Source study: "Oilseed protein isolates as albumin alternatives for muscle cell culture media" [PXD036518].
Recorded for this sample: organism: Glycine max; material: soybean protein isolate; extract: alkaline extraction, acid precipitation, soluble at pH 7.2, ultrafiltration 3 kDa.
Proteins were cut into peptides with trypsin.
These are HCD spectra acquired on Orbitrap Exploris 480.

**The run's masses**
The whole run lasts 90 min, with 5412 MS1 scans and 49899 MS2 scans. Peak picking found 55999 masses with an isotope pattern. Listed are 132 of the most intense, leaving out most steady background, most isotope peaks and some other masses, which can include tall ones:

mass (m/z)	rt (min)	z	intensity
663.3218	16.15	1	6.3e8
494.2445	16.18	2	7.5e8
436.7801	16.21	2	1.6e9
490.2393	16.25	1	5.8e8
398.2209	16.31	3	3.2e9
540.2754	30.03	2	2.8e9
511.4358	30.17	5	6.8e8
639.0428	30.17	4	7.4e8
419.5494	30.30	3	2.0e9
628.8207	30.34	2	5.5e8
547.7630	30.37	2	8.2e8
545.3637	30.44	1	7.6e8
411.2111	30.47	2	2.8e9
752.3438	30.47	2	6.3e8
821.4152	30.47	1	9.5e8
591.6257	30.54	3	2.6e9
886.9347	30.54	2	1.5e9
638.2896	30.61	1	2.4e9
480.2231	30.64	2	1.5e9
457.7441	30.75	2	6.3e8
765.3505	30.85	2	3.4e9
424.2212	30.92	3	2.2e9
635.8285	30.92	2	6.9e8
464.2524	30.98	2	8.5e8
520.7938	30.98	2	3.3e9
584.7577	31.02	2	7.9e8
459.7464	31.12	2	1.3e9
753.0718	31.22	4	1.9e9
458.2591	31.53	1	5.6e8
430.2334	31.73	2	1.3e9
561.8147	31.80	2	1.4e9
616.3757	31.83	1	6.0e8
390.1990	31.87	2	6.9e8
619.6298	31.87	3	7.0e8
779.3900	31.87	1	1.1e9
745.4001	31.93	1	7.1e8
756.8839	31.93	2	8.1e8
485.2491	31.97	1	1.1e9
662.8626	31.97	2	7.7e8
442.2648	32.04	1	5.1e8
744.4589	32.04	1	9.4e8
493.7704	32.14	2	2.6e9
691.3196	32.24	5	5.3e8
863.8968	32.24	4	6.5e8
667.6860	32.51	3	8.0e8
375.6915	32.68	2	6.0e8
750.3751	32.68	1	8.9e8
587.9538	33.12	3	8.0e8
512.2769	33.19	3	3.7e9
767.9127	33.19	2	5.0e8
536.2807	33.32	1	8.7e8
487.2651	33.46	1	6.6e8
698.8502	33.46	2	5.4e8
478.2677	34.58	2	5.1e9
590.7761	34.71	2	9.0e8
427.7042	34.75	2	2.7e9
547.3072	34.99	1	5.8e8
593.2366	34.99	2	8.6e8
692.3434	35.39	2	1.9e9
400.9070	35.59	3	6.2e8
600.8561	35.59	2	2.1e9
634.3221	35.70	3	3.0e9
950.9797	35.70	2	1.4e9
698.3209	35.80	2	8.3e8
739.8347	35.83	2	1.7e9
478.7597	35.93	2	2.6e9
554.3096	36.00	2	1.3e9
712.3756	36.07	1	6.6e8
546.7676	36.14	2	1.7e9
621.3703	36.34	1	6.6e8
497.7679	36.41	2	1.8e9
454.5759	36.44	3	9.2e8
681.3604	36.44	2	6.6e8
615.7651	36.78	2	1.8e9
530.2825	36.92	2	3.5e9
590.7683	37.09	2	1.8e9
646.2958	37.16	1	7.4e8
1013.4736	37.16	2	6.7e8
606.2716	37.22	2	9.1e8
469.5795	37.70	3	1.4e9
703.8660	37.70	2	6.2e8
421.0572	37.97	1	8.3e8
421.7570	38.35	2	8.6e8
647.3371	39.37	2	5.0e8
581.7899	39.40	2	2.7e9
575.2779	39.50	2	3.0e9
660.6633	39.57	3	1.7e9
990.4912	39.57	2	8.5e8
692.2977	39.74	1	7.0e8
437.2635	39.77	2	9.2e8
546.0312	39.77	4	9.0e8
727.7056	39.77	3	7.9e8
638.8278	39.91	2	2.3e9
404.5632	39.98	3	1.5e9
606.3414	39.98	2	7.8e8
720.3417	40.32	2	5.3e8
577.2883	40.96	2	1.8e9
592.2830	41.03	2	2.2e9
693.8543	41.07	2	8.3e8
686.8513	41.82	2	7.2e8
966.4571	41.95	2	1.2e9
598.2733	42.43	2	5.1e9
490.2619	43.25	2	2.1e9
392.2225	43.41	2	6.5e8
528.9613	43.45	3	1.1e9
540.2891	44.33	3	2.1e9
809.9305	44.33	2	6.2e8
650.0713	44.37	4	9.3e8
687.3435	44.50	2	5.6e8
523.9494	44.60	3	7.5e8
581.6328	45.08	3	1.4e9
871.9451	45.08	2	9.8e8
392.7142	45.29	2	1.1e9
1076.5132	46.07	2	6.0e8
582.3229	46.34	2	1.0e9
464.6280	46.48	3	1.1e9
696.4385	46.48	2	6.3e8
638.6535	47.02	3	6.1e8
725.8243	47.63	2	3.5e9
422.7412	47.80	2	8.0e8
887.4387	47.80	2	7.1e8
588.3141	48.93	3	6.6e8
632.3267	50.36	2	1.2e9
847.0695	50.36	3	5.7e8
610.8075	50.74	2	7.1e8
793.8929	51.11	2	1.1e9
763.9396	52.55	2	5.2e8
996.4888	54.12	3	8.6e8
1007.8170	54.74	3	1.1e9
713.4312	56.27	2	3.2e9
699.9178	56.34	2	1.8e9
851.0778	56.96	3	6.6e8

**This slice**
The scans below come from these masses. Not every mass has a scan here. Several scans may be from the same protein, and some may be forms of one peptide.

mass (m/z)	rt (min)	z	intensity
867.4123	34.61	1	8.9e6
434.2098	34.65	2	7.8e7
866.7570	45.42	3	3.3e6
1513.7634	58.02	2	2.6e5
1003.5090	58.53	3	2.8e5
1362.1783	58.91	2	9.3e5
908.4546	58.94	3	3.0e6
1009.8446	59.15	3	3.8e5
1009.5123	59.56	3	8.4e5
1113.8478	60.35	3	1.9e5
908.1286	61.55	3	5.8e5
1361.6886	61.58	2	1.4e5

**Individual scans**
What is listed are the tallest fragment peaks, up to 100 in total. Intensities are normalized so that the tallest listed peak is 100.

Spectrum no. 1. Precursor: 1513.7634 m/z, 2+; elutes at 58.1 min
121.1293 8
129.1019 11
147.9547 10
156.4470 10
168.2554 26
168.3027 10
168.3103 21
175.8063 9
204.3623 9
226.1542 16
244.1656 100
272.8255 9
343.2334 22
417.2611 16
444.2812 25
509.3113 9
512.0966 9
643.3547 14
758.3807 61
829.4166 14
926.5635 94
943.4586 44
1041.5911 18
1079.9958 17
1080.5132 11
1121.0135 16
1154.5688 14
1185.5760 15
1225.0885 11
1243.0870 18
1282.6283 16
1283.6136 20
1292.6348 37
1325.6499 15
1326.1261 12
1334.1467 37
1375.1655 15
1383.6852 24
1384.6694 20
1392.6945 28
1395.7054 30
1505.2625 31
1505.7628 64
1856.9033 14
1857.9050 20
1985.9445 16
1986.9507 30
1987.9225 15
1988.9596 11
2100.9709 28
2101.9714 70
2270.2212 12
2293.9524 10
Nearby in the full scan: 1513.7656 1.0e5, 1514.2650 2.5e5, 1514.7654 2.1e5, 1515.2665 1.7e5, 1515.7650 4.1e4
Possible sequences:
1. FRLPEDANPNQISC[Carbamidomethyl]TLEN[Deamidated]GVLNVTVPK - 0.99
Source protein: Seed maturation protein PM31 (PM31, Q9XET1)
Annotation: {"129.1019": "y1-H2O", "226.1542": "y2-H2O", "244.1656": "y2", "343.2334": "y3", "417.2611": "b3", "444.2812": "y4", "643.3547": "b5", "758.3807": "b6", "829.4166": "b7", "926.5635": "y9", "943.4586": "b8", "1041.5911": "y10", "1154.5688": "b10", "1185.5760": "b21^2", "1282.6283": "b11", "1283.6136": "b23-NH3^2", "1334.1467": "b24-NH3^2", "1383.6852": "b25-NH3^2", "1395.7054": "b12", "1505.2625": "precursor-NH3^2", "1505.7628": "precursor-NH3^2 M+1", "1856.9033": "b16", "1857.9050": "b16 M+1", "1985.9445": "b17", "1986.9507": "b17 M+1", "2100.9709": "b18"}

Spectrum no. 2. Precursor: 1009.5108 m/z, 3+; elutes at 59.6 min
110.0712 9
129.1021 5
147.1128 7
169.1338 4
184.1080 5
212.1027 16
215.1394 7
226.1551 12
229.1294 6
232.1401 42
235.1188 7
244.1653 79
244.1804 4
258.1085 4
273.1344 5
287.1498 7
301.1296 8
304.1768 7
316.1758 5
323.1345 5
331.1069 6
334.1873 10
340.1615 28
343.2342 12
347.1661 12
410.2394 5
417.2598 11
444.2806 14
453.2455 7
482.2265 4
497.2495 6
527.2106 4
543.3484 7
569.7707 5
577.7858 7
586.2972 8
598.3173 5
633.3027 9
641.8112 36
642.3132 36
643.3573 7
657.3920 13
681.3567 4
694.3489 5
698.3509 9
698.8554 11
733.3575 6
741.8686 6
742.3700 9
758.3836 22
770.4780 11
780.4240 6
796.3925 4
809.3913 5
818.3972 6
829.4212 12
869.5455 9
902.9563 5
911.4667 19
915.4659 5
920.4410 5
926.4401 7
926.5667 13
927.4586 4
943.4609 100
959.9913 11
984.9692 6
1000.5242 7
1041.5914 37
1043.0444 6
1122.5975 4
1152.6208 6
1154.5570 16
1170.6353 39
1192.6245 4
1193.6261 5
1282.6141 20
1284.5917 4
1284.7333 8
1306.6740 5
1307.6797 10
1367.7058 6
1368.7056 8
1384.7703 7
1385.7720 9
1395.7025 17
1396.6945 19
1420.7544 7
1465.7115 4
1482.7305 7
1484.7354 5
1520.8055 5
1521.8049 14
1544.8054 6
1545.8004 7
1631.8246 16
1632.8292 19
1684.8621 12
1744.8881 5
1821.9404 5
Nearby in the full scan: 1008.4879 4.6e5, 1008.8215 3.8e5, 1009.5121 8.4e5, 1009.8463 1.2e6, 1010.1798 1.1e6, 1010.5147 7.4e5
Same neutral mass as scan 1, at another charge. The peaks in common include scan 1's b10, b11, b12, y2, y3, y4, y9 and y10.
Possible sequences:
1. FRLPEDANPNQISC[Carbamidomethyl]TLEN[Deamidated]GVLNVTVPK - 0.99
Source protein: Seed maturation protein PM31 (PM31, Q9XET1)
Annotation: {"129.1021": "y1-H2O", "147.1128": "y1", "184.1080": "NP-CO internal", "212.1027": "NP internal", "215.1394": "TL internal", "226.1551": "y2-H2O", "244.1653": "y2", "287.1498": "b2-NH3", "304.1768": "b2", "340.1615": "PNQ internal", "343.2342": "y3", "417.2598": "b3", "444.2806": "y4", "453.2455": "PNQI internal", "527.2106": "PEDAN internal", "543.3484": "y5", "577.7858": "b10^2", "633.3027": "b11-NH3^2", "641.8112": "b11^2", "642.3132": "b11^2 M+1", "643.3573": "b5", "657.3920": "y6", "698.3509": "b12^2", "698.8554": "b12^2 M+1", "733.3575": "b13-NH3^2", "741.8686": "b13^2", "742.3700": "b13^2 M+1", "758.3836": "b6", "770.4780": "y7", "829.4212": "b7", "869.5455": "y8", "915.4659": "a8", "920.4410": "b16-NH3^2", "926.4401": "b8-NH3", "926.5667": "y9", "943.4609": "b8", "1041.5914": "y10", "1152.6208": "y11-H2O", "1154.5570": "b10", "1170.6353": "y11", "1282.6141": "b11", "1367.7058": "a12", "1368.7056": "a12 M+1", "1384.7703": "y13", "1385.7720": "y13 M+1", "1395.7025": "b12", "1396.6945": "b12 M+1", "1465.7115": "b13-NH3", "1482.7305": "b13", "1544.8054": "y14", "1545.8004": "y14 M+1", "1631.8246": "y15", "1632.8292": "y15 M+1"}

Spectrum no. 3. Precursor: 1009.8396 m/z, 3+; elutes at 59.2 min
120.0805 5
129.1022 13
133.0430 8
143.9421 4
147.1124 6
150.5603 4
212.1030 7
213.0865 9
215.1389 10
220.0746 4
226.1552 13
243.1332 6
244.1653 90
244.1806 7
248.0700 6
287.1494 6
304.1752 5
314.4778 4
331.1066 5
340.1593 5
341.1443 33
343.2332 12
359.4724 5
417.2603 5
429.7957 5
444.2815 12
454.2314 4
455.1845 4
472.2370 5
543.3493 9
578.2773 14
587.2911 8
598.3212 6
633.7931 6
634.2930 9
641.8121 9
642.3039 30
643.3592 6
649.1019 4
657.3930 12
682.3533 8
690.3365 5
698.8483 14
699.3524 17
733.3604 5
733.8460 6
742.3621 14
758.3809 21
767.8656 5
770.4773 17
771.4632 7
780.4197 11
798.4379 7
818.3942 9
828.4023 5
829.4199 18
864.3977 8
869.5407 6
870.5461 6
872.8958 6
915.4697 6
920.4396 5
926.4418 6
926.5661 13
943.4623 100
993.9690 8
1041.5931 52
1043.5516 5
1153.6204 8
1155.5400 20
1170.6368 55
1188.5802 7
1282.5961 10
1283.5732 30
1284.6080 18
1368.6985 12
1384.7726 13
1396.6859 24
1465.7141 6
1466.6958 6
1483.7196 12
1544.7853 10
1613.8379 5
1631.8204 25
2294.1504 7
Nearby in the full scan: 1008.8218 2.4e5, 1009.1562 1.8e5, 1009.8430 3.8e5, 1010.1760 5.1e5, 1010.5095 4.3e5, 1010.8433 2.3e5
Against scan 1, the neutral mass is about 0.98 Da heavier. The peaks in common include scan 1's b6, b7, b8, y2, y3, y4, y9 and y10. Shifted by that mass: scan 1's b10 to 1155.5400, b12 to 1396.6859.
Possible sequences:
1. FRLPEDANPN[Deamidated]QISC[Carbamidomethyl]TLEN[Deamidated]GVLNVTVPK - 0.98
Source protein: Seed maturation protein PM31 (PM31, Q9XET1)
Annotation: {"120.0805": "imm(F)", "129.1022": "y1-H2O", "133.0430": "imm(C(cam))", "147.1124": "y1", "212.1030": "NP internal", "213.0865": "PN[Deamidated] internal", "215.1389": "TL internal", "220.0746": "SC[Carbamidomethyl]-CO internal", "226.1552": "y2-H2O", "243.1332": "LE internal", "244.1653": "y2", "248.0700": "SC[Carbamidomethyl] internal", "287.1494": "b2-NH3", "304.1752": "b2", "341.1443": "PN[Deamidated]Q internal", "343.2332": "y3", "417.2603": "b3", "444.2815": "y4", "454.2314": "PN[Deamidated]QI internal", "455.1845": "NPN[Deamidated]Q internal", "472.2370": "b8^2", "543.3493": "y5", "578.2773": "b10^2", "633.7931": "b11-NH3^2", "642.3039": "b11^2", "643.3592": "b5", "657.3930": "y6", "690.3365": "b12-NH3^2", "698.8483": "b12^2", "699.3524": "b12^2 M+1", "733.3604": "b13-H2O^2", "733.8460": "b13-NH3^2", "742.3621": "b13^2", "758.3809": "b6", "770.4773": "y7", "829.4199": "b7", "869.5407": "y8", "870.5461": "y8 M+1", "872.8958": "b15^2", "915.4697": "a8", "920.4396": "b16-H2O^2", "926.4418": "b8-NH3", "926.5661": "y9", "943.4623": "b8", "993.9690": "b17^2", "1041.5931": "y10", "1153.6204": "y11-NH3", "1155.5400": "b10", "1170.6368": "y11", "1368.6985": "a12", "1384.7726": "y13", "1396.6859": "b12", "1465.7141": "b13-H2O", "1466.6958": "b13-NH3", "1483.7196": "b13", "1544.7853": "y14", "1631.8204": "y15"}

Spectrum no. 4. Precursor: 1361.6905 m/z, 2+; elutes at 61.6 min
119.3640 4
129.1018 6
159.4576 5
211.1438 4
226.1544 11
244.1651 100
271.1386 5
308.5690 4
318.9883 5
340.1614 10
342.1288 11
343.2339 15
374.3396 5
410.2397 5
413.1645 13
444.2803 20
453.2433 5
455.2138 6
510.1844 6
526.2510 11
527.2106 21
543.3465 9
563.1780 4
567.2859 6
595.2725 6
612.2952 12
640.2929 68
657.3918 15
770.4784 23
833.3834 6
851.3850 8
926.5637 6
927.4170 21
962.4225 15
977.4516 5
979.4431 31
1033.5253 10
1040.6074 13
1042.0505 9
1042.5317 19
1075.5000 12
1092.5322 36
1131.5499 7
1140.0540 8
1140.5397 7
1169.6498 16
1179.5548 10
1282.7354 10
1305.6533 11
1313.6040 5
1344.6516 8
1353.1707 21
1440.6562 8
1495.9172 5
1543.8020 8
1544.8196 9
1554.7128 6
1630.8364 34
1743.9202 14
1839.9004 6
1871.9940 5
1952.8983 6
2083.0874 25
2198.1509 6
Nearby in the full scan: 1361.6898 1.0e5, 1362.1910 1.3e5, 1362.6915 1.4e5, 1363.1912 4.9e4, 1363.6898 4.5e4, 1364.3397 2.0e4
Compared with scan 2, this peptide measures about 304.14 Da lighter. Recurring here: scan 2's y2, y3, y4, y5, y6, y7 and y9.
Possible sequences:
1. LPEDANPNQISC[Carbamidomethyl]TLENGVLNVTVPK - 0.98
Source protein: Seed maturation protein PM31 (PM31, Q9XET1)
Annotation: {"129.1018": "y1-H2O", "211.1438": "b2", "226.1544": "y2-H2O", "244.1651": "y2", "271.1386": "NGV internal", "340.1614": "PNQ internal", "342.1288": "PED internal", "343.2339": "y3", "413.1645": "PEDA internal", "444.2803": "y4", "453.2433": "PNQI internal", "455.2138": "b4", "526.2510": "b5", "527.2106": "PEDAN internal", "543.3465": "y5", "612.2952": "a6", "640.2929": "b6", "657.3918": "y6", "770.4784": "y7", "833.3834": "b8-H2O", "851.3850": "b8", "926.5637": "y9", "962.4225": "b9-NH3", "979.4431": "b9", "1033.5253": "y19-NH3^2", "1040.6074": "y10", "1042.0505": "y19^2", "1075.5000": "b10-NH3", "1092.5322": "b10", "1169.6498": "y11", "1179.5548": "b11", "1282.7354": "y12", "1353.1707": "precursor-NH3^2", "1440.6562": "b13", "1543.8020": "y14", "1630.8364": "y15", "1743.9202": "y16", "1871.9940": "y17", "1952.8983": "b18", "2083.0874": "y19"}

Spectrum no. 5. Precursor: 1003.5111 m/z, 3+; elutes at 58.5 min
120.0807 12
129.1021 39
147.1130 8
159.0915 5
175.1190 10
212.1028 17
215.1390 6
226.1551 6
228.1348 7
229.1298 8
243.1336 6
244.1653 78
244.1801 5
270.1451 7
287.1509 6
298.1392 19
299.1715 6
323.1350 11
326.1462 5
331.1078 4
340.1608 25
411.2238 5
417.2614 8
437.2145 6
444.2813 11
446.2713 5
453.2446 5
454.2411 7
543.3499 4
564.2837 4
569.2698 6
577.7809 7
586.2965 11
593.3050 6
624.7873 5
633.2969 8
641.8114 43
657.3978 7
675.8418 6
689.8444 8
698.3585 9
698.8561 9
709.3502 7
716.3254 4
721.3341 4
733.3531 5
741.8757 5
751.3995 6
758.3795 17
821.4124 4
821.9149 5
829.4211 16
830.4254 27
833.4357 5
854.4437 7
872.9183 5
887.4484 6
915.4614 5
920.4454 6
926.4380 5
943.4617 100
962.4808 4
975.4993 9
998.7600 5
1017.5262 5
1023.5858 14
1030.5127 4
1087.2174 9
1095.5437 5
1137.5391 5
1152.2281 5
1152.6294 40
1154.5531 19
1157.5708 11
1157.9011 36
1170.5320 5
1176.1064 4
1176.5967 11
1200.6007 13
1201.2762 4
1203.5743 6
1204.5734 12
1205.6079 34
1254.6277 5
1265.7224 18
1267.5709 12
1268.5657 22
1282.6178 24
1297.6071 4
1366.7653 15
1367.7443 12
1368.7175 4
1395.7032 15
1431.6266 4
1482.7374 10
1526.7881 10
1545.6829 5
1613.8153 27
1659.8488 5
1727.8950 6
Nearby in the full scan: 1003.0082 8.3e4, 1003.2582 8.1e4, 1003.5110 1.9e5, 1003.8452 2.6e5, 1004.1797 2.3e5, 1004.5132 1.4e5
Relative to scan 2, this peptide measures about 18.00 Da lighter. Recurring here: scan 2's b12^2, b13, b13^2, y1, y2, y4, y5 and y6. Shifted by that mass: scan 2's y10 to 1023.5858, y11 to 1152.6294, y13 to 1366.7653, y14 to 1526.7881, y15 to 1613.8153.
Possible sequences:
1. FRLPEDANPNQISC[Carbamidomethyl]TLEN[Ammonia-loss]GVLNVTVPK - 0.65
2. other - 0.35
Source protein: Seed maturation protein PM31 (PM31, Q9XET1), if the peptide is right
Annotation: {"120.0807": "imm(F)", "129.1021": "y1-H2O", "147.1130": "y1", "212.1028": "NP internal", "215.1390": "TL internal", "226.1551": "y2-H2O", "228.1348": "LN internal", "243.1336": "LE internal", "244.1653": "y2", "287.1509": "b2-NH3", "326.1462": "NPN internal", "340.1608": "PNQ internal", "417.2614": "b3", "444.2813": "y4", "453.2446": "PNQI internal", "543.3499": "y5", "569.2698": "b10-NH3^2", "577.7809": "b10^2", "633.2969": "b11-NH3^2", "641.8114": "b11^2", "657.3978": "y6", "689.8444": "b12-NH3^2", "698.3585": "b12^2", "698.8561": "b12^2 M+1", "733.3531": "b13-NH3^2", "741.8757": "b13^2", "758.3795": "b6", "829.4211": "b7", "920.4454": "b16-NH3^2", "926.4380": "b8-NH3", "943.4617": "b8", "1023.5858": "y10", "1137.5391": "b10-NH3", "1152.6294": "y11", "1154.5531": "b10", "1254.6277": "a11", "1265.7224": "y12", "1282.6178": "b11", "1366.7653": "y13", "1395.7032": "b12", "1482.7374": "b13", "1526.7881": "y14", "1613.8153": "y15"}

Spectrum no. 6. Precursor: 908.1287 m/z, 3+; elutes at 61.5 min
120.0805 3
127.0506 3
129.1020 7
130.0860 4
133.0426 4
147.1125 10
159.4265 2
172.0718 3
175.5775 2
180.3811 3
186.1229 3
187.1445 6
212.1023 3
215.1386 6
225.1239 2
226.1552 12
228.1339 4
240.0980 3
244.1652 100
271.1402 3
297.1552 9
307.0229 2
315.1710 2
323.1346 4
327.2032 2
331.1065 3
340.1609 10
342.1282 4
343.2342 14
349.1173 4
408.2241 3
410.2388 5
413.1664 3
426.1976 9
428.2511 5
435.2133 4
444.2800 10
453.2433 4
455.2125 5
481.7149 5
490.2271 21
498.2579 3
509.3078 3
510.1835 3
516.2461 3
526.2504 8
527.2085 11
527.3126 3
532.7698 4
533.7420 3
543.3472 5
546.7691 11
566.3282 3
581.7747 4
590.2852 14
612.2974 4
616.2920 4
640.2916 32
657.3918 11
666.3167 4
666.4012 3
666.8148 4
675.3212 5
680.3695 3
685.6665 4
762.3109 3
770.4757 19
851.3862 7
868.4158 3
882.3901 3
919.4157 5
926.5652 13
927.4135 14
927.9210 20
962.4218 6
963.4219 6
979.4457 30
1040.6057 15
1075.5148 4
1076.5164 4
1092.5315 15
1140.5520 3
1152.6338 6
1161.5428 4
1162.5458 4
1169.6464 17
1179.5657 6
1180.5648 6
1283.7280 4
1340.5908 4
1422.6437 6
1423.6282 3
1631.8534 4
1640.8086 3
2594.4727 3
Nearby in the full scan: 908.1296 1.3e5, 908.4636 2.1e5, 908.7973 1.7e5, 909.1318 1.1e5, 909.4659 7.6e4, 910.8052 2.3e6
Same neutral mass as scan 4, in a different charge state and at about the same time. Recurring here: scan 4's y3, y4, y5, y6, y7, y9, y10 and y11.
Possible sequences:
1. LPEDANPNQISC[Carbamidomethyl]TLENGVLNVTVPK - 0.95
Source protein: Seed maturation protein PM31 (PM31, Q9XET1)
Annotation: {"129.1020": "y1-H2O", "130.0860": "y1-NH3", "133.0426": "imm(C(cam))", "147.1125": "y1", "172.0718": "NG internal", "187.1445": "TL-CO internal", "212.1023": "NP internal", "215.1386": "TL internal", "226.1552": "y2-H2O", "228.1339": "LN internal", "244.1652": "y2", "271.1402": "NGV internal", "327.2032": "VLN internal", "331.1065": "SC[Carbamidomethyl]T-H2O internal", "340.1609": "PNQ internal", "342.1282": "PED internal", "343.2342": "y3", "349.1173": "SC[Carbamidomethyl]T internal", "413.1664": "PEDA internal", "428.2511": "LNVT internal", "444.2800": "y4", "453.2433": "PNQI internal", "455.2125": "b4", "498.2579": "a5", "526.2504": "b5", "527.2085": "PEDAN internal", "543.3472": "y5", "612.2974": "a6", "640.2916": "b6", "657.3918": "y6", "770.4757": "y7", "851.3862": "b8", "926.5652": "y9", "962.4218": "b9-NH3", "963.4219": "b9-NH3 M+1", "979.4457": "b9", "1040.6057": "y10", "1092.5315": "b10", "1152.6338": "y11-NH3", "1161.5428": "b11-H2O", "1162.5458": "b11-NH3", "1169.6464": "y11", "1179.5657": "b11", "1180.5648": "b11 M+1"}

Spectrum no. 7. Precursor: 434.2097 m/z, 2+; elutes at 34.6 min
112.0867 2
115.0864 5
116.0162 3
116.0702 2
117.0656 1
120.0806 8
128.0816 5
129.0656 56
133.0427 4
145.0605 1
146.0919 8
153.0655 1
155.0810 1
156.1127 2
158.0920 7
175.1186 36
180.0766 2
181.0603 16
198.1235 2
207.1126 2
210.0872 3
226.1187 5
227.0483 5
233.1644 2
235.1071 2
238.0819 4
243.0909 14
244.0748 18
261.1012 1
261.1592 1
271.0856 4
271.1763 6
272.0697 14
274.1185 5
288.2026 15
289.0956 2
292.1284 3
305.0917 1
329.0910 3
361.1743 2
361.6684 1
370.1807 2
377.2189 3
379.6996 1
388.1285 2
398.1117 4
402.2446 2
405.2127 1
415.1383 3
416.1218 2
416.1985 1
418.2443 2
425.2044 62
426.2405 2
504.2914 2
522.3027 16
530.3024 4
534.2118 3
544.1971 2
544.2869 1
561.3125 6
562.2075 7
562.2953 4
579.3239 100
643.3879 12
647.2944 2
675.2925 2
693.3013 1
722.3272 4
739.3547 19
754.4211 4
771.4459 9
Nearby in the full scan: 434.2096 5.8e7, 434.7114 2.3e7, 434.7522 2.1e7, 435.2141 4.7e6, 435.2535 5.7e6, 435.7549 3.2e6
Possible sequences:
1. QC[Carbamidomethyl]GSFLR - 0.99
Source protein: Seed maturation protein PM31 (PM31, Q9XET1)
Annotation: {"112.0867": "imm(R-NH3)", "117.0656": "GS-CO internal", "120.0806": "imm(F)", "133.0427": "imm(C(cam))", "145.0605": "GS internal", "158.0920": "y1-NH3", "175.1186": "y1", "207.1126": "SF-CO internal", "233.1644": "FL-CO internal", "235.1071": "SF internal", "261.1012": "a2", "261.1592": "FL internal", "271.0856": "b2-H2O", "271.1763": "y2-NH3", "272.0697": "b2-NH3", "274.1185": "GSF-H2O internal", "288.2026": "y2", "289.0956": "b2", "292.1284": "GSF internal", "305.0917": "C[Carbamidomethyl]GS internal", "329.0910": "b3-NH3", "361.1743": "y6-H2O^2", "361.6684": "y6-NH3^2", "370.1807": "y6^2", "405.2127": "GSFL internal", "415.1383": "b4-H2O", "416.1218": "b4-NH3", "418.2443": "y3-NH3", "425.2044": "precursor-H2O^2", "504.2914": "y4-H2O", "522.3027": "y4", "561.3125": "y5-H2O", "562.2075": "b5-H2O", "562.2953": "y5-NH3", "579.3239": "y5", "675.2925": "b6-H2O", "693.3013": "b6", "722.3272": "y6-NH3", "739.3547": "y6"}

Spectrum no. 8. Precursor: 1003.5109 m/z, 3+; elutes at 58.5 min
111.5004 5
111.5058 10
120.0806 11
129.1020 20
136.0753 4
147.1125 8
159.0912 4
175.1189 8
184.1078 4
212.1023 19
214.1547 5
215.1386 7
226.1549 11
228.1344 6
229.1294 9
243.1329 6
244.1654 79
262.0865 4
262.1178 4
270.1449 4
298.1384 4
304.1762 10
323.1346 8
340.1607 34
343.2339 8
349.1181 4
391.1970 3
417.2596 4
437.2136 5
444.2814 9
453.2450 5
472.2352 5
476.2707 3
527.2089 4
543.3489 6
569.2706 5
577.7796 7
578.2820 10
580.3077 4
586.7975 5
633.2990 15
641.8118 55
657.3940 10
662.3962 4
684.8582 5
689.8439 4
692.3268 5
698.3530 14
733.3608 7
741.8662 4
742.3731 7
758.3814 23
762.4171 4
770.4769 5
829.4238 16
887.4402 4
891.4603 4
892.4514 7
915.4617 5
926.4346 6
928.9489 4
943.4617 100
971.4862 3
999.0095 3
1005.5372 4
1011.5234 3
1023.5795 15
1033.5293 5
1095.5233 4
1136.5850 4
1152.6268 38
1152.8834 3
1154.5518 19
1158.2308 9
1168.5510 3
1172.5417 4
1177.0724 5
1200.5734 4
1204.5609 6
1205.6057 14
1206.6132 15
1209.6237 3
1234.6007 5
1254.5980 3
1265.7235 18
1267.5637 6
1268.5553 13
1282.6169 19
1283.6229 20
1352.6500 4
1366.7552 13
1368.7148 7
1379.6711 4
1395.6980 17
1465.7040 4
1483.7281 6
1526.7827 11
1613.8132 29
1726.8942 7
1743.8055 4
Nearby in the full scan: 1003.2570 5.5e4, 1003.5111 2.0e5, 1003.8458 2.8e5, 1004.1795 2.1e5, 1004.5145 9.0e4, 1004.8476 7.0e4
Against scan 2, the neutral mass is about 18.00 Da lighter. The peaks in common include that scan's b13^2, y1, y2, y3, y4, y5, y6 and y7. Shifted by that mass: scan 2's y10 to 1023.5795, y11 to 1152.6268, y13 to 1366.7552, y14 to 1526.7827, y15 to 1613.8132.
Possible sequences:
1. FRLPEDANPNQISC[Carbamidomethyl]TLEN[Ammonia-loss]GVLNVTVPK - 0.70
2. other - 0.30
Source protein: Seed maturation protein PM31 (PM31, Q9XET1), if the peptide is right
Annotation: {"120.0806": "imm(F)", "129.1020": "y1-H2O", "147.1125": "y1", "184.1078": "NP-CO internal", "212.1023": "NP internal", "215.1386": "TL internal", "226.1549": "y2-H2O", "228.1344": "LN internal", "243.1329": "LE internal", "244.1654": "y2", "262.0865": "C[Carbamidomethyl]T internal", "304.1762": "b2", "340.1607": "PNQ internal", "343.2339": "y3", "349.1181": "SC[Carbamidomethyl]T internal", "417.2596": "b3", "444.2814": "y4", "453.2450": "PNQI internal", "472.2352": "b8^2", "527.2089": "PEDAN internal", "543.3489": "y5", "569.2706": "b10-NH3^2", "577.7796": "b10^2", "633.2990": "b11-NH3^2", "641.8118": "b11^2", "657.3940": "y6", "689.8439": "b12-NH3^2", "698.3530": "b12^2", "733.3608": "b13-NH3^2", "741.8662": "b13^2", "742.3731": "b13^2 M+1", "758.3814": "b6", "770.4769": "y7", "829.4238": "b7", "915.4617": "a8", "926.4346": "b8-NH3", "928.9489": "b16^2", "943.4617": "b8", "1023.5795": "y10", "1033.5293": "y19^2", "1152.6268": "y11", "1154.5518": "b10", "1282.6169": "b11", "1283.6229": "b11 M+1", "1366.7552": "y13", "1395.6980": "b12", "1465.7040": "b13-NH3", "1526.7827": "y14", "1613.8132": "y15", "1726.8942": "y16", "1743.8055": "b15"}

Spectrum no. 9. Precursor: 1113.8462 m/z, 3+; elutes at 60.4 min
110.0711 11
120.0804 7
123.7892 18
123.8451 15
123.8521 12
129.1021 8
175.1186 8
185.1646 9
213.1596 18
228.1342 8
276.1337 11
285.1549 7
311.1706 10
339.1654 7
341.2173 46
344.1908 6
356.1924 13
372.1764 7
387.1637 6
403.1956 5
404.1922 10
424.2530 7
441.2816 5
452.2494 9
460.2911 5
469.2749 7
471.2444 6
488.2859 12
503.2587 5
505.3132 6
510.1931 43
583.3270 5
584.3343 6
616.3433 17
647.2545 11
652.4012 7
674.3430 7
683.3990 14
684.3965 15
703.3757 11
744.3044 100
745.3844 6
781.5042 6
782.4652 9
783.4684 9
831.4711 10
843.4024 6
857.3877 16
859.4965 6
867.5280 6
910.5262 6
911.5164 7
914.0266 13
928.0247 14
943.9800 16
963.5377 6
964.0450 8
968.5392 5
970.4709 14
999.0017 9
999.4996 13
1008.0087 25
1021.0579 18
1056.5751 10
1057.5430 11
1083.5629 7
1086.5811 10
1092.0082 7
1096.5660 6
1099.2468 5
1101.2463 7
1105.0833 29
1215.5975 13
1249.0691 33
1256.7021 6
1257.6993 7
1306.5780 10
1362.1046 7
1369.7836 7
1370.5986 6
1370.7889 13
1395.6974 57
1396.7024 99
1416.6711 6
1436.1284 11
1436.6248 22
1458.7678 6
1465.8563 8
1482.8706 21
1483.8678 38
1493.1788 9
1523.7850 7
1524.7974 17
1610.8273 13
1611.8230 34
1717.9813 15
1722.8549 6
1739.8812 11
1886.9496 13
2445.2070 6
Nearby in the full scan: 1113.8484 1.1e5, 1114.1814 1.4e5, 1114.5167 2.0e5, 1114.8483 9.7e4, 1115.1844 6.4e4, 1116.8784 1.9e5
Possible sequences:
1. LGNALMQDPSMSAMLESFSNPSNKDQLEER - 0.90
Source protein: STI1/HOP DP domain-containing protein (LOC100784610, C6TLC2)
Annotation: {"120.0804": "imm(F)", "175.1186": "y1", "285.1549": "b3", "339.1654": "b4-NH3", "356.1924": "b4", "441.2816": "a5", "452.2494": "b5-NH3", "469.2749": "b5", "674.3430": "y5", "843.4024": "b8", "1215.5975": "y10", "1249.0691": "y22^2", "1306.5780": "y23^2", "1362.1046": "y24-NH3^2", "1370.5986": "y24^2", "1416.6711": "y12", "1436.1284": "y25^2", "1436.6248": "y25^2 M+1"}

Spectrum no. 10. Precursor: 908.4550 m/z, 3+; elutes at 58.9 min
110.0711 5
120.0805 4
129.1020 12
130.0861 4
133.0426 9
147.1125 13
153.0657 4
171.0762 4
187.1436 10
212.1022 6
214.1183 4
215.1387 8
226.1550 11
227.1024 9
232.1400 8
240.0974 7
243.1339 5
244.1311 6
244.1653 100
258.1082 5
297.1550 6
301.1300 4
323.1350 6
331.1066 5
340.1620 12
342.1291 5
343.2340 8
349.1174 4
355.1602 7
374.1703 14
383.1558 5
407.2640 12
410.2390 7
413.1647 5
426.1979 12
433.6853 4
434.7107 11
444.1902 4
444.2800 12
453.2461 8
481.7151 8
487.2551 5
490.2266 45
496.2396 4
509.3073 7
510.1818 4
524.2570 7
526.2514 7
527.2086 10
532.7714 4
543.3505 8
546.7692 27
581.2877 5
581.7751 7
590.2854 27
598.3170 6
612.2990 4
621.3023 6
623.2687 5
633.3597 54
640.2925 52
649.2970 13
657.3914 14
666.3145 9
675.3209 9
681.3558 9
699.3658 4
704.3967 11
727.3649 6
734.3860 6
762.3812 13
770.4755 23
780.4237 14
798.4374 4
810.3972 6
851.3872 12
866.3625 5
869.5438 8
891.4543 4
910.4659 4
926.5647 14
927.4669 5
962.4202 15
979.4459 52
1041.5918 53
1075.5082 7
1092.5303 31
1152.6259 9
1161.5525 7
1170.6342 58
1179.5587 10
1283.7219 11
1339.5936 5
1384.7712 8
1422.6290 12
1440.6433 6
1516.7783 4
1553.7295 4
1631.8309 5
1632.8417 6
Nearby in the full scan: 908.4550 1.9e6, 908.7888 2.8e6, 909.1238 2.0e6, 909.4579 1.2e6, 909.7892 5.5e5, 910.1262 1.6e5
Relative to scan 4, this peptide measures about 0.98 Da heavier. Recurring here: that scan's b13, y2, y3, y4, y5, y6, y7 and y9. Moved by the same mass: that scan's y10 to 1041.5918, y11 to 1170.6342, y12 to 1283.7219, y15 to 1631.8309.
Possible sequences:
1. LPEDANPNQISC[Carbamidomethyl]TLEN[Deamidated]GVLNVTVPK - 0.85
2. PLEDANPNQISC[Carbamidomethyl]TLEN[Deamidated]GVLNVTVPK - 0.10
Two adjacent residues could be the other way round.
Source protein: Seed maturation protein PM31 (PM31, Q9XET1)
Annotation (first sequence): {"129.1020": "y1-H2O", "130.0861": "y1-NH3", "133.0426": "imm(C(cam))", "147.1125": "y1", "187.1436": "TL-CO internal", "212.1022": "NP internal", "214.1183": "NV internal", "215.1387": "TL internal", "226.1550": "y2-H2O", "227.1024": "PE internal", "243.1339": "LE internal", "244.1653": "y2", "331.1066": "SC[Carbamidomethyl]T-H2O internal", "340.1620": "PNQ internal", "342.1291": "PED internal", "343.2340": "y3", "349.1174": "SC[Carbamidomethyl]T internal", "413.1647": "PEDA internal", "444.2800": "y4", "453.2461": "PNQI internal", "526.2514": "b5", "527.2086": "PEDAN internal", "543.3505": "y5", "612.2990": "a6", "623.2687": "b6-NH3", "633.3597": "y12-H2O^2", "640.2925": "b6", "657.3914": "y6", "770.4755": "y7", "851.3872": "b8", "869.5438": "y8", "926.5647": "y9", "962.4202": "b9-NH3", "979.4459": "b9", "1041.5918": "y10", "1075.5082": "b10-NH3", "1092.5303": "b10", "1152.6259": "y11-H2O", "1161.5525": "b11-H2O", "1170.6342": "y11", "1179.5587": "b11", "1283.7219": "y12", "1339.5936": "b12", "1384.7712": "y13", "1422.6290": "b13-H2O", "1440.6433": "b13", "1553.7295": "b14", "1631.8309": "y15", "1632.8417": "y15 M+1"}

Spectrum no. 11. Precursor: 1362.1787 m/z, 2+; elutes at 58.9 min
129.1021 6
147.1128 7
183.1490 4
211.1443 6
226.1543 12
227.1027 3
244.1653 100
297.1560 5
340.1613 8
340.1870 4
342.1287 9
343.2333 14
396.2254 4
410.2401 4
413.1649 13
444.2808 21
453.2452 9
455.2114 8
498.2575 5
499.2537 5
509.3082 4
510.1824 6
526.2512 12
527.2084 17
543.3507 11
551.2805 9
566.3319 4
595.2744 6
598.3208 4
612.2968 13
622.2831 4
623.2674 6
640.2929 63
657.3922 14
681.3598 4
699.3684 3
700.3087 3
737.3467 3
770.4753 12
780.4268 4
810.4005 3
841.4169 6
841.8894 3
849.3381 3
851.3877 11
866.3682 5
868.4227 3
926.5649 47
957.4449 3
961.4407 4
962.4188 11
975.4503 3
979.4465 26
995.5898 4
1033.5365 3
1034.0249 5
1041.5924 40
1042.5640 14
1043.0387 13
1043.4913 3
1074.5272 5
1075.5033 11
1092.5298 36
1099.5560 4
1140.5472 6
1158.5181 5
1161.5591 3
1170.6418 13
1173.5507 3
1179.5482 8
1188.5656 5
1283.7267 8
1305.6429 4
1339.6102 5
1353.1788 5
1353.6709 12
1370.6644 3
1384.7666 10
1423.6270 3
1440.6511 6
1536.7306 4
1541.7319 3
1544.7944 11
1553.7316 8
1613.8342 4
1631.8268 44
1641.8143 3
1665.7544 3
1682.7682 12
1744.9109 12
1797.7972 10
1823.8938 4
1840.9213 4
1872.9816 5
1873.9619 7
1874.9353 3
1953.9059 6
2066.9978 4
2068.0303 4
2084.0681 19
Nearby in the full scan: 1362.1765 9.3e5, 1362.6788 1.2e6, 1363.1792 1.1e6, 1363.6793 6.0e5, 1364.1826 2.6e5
Same neutral mass as scan 10, in a different charge state and at about the same time. Recurring here: that scan's y6, y7, y9, y10, y11, y12, y13 and y15.
Possible sequences:
1. LPEDANPNQISC[Carbamidomethyl]TLEN[Deamidated]GVLNVTVPK - 0.99
Source protein: Seed maturation protein PM31 (PM31, Q9XET1)
Annotation: {"129.1021": "y1-H2O", "147.1128": "y1", "183.1490": "a2", "211.1443": "b2", "226.1543": "y2-H2O", "227.1027": "PE internal", "244.1653": "y2", "340.1613": "PNQ internal", "340.1870": "b3", "342.1287": "PED internal", "343.2333": "y3", "413.1649": "PEDA internal", "444.2808": "y4", "453.2452": "PNQI internal", "455.2114": "b4", "498.2575": "a5", "526.2512": "b5", "527.2084": "PEDAN internal", "543.3507": "y5", "612.2968": "a6", "622.2831": "b6-H2O", "623.2674": "b6-NH3", "640.2929": "b6", "657.3922": "y6", "700.3087": "PNQISC[Carbamidomethyl] internal", "737.3467": "b7", "770.4753": "y7", "851.3877": "b8", "926.5649": "y9", "961.4407": "b9-H2O", "962.4188": "b9-NH3", "979.4465": "b9", "1033.5365": "y19-H2O^2", "1034.0249": "y19-NH3^2", "1041.5924": "y10", "1074.5272": "b10-H2O", "1075.5033": "b10-NH3", "1092.5298": "b10", "1099.5560": "y20^2", "1161.5591": "b11-H2O", "1170.6418": "y11", "1283.7267": "y12", "1305.6429": "y24^2", "1353.1788": "precursor-H2O^2", "1353.6709": "precursor-NH3^2", "1384.7666": "y13", "1423.6270": "b13-NH3", "1440.6511": "b13", "1544.7944": "y14", "1553.7316": "b14", "1613.8342": "y15-H2O", "1631.8268": "y15", "1665.7544": "b15-NH3", "1682.7682": "b15", "1744.9109": "y16", "1797.7972": "b16", "1872.9816": "y17", "2084.0681": "y19"}

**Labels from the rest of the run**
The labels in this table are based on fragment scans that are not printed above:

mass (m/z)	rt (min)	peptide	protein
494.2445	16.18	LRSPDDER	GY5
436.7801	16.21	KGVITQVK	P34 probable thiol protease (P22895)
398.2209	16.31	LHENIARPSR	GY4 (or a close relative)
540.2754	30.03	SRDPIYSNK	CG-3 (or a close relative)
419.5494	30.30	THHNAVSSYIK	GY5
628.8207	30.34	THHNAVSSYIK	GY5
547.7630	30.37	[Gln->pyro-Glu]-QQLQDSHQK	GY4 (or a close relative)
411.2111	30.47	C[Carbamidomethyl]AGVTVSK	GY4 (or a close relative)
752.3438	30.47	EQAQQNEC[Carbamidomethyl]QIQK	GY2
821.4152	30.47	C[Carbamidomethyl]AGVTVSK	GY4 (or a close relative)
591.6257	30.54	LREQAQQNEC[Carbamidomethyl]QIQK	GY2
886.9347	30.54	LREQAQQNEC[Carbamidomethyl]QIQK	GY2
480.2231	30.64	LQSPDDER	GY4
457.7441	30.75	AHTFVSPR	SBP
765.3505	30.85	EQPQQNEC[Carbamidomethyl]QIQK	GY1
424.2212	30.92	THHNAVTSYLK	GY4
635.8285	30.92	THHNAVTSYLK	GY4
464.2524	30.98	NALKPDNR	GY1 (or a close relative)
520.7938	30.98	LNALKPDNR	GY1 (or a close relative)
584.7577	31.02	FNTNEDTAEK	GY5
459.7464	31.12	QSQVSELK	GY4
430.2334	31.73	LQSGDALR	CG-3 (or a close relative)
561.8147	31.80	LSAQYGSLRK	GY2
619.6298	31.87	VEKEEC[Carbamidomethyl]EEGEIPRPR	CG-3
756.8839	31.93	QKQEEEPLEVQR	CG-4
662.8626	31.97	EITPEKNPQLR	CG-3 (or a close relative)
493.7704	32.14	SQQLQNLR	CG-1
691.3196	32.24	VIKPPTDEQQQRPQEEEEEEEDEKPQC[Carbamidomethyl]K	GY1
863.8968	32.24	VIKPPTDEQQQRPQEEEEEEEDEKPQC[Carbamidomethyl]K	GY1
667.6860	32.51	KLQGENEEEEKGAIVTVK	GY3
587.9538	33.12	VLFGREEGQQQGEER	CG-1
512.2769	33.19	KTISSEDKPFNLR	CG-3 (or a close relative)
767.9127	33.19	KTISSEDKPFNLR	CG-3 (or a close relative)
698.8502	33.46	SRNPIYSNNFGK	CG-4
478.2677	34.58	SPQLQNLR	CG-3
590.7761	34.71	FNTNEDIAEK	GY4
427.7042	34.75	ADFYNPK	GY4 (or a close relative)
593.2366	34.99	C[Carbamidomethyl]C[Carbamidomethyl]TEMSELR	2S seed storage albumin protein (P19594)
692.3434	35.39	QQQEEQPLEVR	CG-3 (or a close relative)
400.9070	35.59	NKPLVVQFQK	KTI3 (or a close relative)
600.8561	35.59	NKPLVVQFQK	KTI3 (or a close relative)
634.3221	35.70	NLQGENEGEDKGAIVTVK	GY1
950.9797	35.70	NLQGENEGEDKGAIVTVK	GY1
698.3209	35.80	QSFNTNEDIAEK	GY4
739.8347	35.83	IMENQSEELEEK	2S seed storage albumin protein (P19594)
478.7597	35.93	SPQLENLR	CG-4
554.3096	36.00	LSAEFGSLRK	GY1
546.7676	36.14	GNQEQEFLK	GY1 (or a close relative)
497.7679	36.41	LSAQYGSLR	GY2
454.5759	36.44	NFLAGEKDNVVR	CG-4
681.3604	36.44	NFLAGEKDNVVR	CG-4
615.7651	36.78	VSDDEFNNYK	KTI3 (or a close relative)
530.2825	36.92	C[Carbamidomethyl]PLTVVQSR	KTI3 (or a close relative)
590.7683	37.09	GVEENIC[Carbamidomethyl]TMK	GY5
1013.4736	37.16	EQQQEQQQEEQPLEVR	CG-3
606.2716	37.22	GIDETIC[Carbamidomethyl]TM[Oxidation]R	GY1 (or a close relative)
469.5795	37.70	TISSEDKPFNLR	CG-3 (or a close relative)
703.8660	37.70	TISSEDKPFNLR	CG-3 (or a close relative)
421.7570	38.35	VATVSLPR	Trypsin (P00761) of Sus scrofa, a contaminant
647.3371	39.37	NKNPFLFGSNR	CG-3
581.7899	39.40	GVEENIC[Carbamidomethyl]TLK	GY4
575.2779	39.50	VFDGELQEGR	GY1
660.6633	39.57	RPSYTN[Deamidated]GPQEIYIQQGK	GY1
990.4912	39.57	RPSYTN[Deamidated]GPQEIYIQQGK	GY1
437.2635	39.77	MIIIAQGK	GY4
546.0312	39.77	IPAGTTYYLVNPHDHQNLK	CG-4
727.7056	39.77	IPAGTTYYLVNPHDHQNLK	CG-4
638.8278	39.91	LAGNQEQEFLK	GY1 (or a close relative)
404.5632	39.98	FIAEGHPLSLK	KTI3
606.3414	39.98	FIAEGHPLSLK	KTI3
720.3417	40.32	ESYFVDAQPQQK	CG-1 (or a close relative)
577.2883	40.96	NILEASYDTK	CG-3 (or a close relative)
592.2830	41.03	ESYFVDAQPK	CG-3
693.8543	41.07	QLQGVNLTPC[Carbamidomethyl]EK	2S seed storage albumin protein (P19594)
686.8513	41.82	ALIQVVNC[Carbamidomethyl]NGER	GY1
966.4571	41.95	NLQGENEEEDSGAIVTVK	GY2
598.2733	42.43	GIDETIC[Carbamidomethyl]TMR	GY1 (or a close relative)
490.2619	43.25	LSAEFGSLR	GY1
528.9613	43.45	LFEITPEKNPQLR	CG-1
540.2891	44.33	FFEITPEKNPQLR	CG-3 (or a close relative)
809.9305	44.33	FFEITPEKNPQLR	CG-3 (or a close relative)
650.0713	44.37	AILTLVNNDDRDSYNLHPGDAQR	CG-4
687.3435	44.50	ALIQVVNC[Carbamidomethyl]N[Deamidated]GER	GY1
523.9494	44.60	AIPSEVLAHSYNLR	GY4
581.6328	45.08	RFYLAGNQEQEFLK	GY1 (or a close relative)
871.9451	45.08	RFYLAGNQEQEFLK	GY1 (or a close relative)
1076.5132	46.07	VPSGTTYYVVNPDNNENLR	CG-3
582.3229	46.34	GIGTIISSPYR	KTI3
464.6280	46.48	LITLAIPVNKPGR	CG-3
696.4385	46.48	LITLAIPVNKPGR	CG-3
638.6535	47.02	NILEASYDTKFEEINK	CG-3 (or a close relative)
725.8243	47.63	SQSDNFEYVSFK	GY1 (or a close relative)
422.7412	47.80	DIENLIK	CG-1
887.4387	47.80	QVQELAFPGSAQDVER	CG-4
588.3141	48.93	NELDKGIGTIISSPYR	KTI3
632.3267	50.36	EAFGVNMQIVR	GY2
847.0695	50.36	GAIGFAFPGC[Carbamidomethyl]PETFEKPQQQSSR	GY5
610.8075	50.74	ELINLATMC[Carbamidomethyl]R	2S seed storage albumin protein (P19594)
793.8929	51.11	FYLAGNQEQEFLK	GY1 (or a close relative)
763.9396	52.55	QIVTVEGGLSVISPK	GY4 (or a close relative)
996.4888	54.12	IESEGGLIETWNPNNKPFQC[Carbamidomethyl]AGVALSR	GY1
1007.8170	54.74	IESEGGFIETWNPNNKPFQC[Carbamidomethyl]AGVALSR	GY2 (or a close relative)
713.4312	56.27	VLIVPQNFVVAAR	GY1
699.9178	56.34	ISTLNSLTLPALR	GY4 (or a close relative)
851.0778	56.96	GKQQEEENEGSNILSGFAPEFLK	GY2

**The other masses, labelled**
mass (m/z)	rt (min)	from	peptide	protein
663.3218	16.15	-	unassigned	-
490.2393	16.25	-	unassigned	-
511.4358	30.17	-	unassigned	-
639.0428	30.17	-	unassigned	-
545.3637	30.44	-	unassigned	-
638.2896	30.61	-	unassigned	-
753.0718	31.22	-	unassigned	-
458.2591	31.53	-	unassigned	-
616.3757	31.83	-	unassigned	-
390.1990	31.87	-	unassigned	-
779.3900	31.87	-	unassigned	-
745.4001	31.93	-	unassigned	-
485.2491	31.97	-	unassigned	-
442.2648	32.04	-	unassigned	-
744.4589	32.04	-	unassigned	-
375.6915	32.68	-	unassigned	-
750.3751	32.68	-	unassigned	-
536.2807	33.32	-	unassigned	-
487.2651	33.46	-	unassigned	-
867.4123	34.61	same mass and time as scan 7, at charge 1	QC[Carbamidomethyl]GSFLR	PM31
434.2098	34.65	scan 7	QC[Carbamidomethyl]GSFLR	PM31
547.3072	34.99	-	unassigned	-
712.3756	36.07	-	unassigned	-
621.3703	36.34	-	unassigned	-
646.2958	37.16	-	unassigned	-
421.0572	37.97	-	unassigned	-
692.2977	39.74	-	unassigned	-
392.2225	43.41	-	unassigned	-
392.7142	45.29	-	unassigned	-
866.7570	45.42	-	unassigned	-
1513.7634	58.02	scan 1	FRLPEDANPNQISC[Carbamidomethyl]TLEN[Deamidated]GVLNVTVPK	PM31
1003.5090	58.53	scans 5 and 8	FRLPEDANPNQISC[Carbamidomethyl]TLEN[Ammonia-loss]GVLNVTVPK (uncertain)	PM31, if the peptide is right
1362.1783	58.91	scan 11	LPEDANPNQISC[Carbamidomethyl]TLEN[Deamidated]GVLNVTVPK	PM31
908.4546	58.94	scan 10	LPEDANPNQISC[Carbamidomethyl]TLEN[Deamidated]GVLNVTVPK	PM31
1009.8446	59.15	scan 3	FRLPEDANPN[Deamidated]QISC[Carbamidomethyl]TLEN[Deamidated]GVLNVTVPK	PM31
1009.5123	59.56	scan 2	FRLPEDANPNQISC[Carbamidomethyl]TLEN[Deamidated]GVLNVTVPK	PM31
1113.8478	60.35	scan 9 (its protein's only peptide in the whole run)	LGNALMQDPSMSAMLESFSNPSNKDQLEER	STI1/HOP DP domain-containing protein (C6TLC2) (rests on one peptide)
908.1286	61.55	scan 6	LPEDANPNQISC[Carbamidomethyl]TLENGVLNVTVPK	PM31
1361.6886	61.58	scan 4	LPEDANPNQISC[Carbamidomethyl]TLENGVLNVTVPK	PM31

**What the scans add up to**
- Scans 1, 2, 3, 4, 6, 7, 10 and 11: 3 peptides of Seed maturation protein PM31 (PM31, Q9XET1). These scans cover residues 103-109 and 111-137 of its 153 residues. Scans 5 and 8 may belong here too.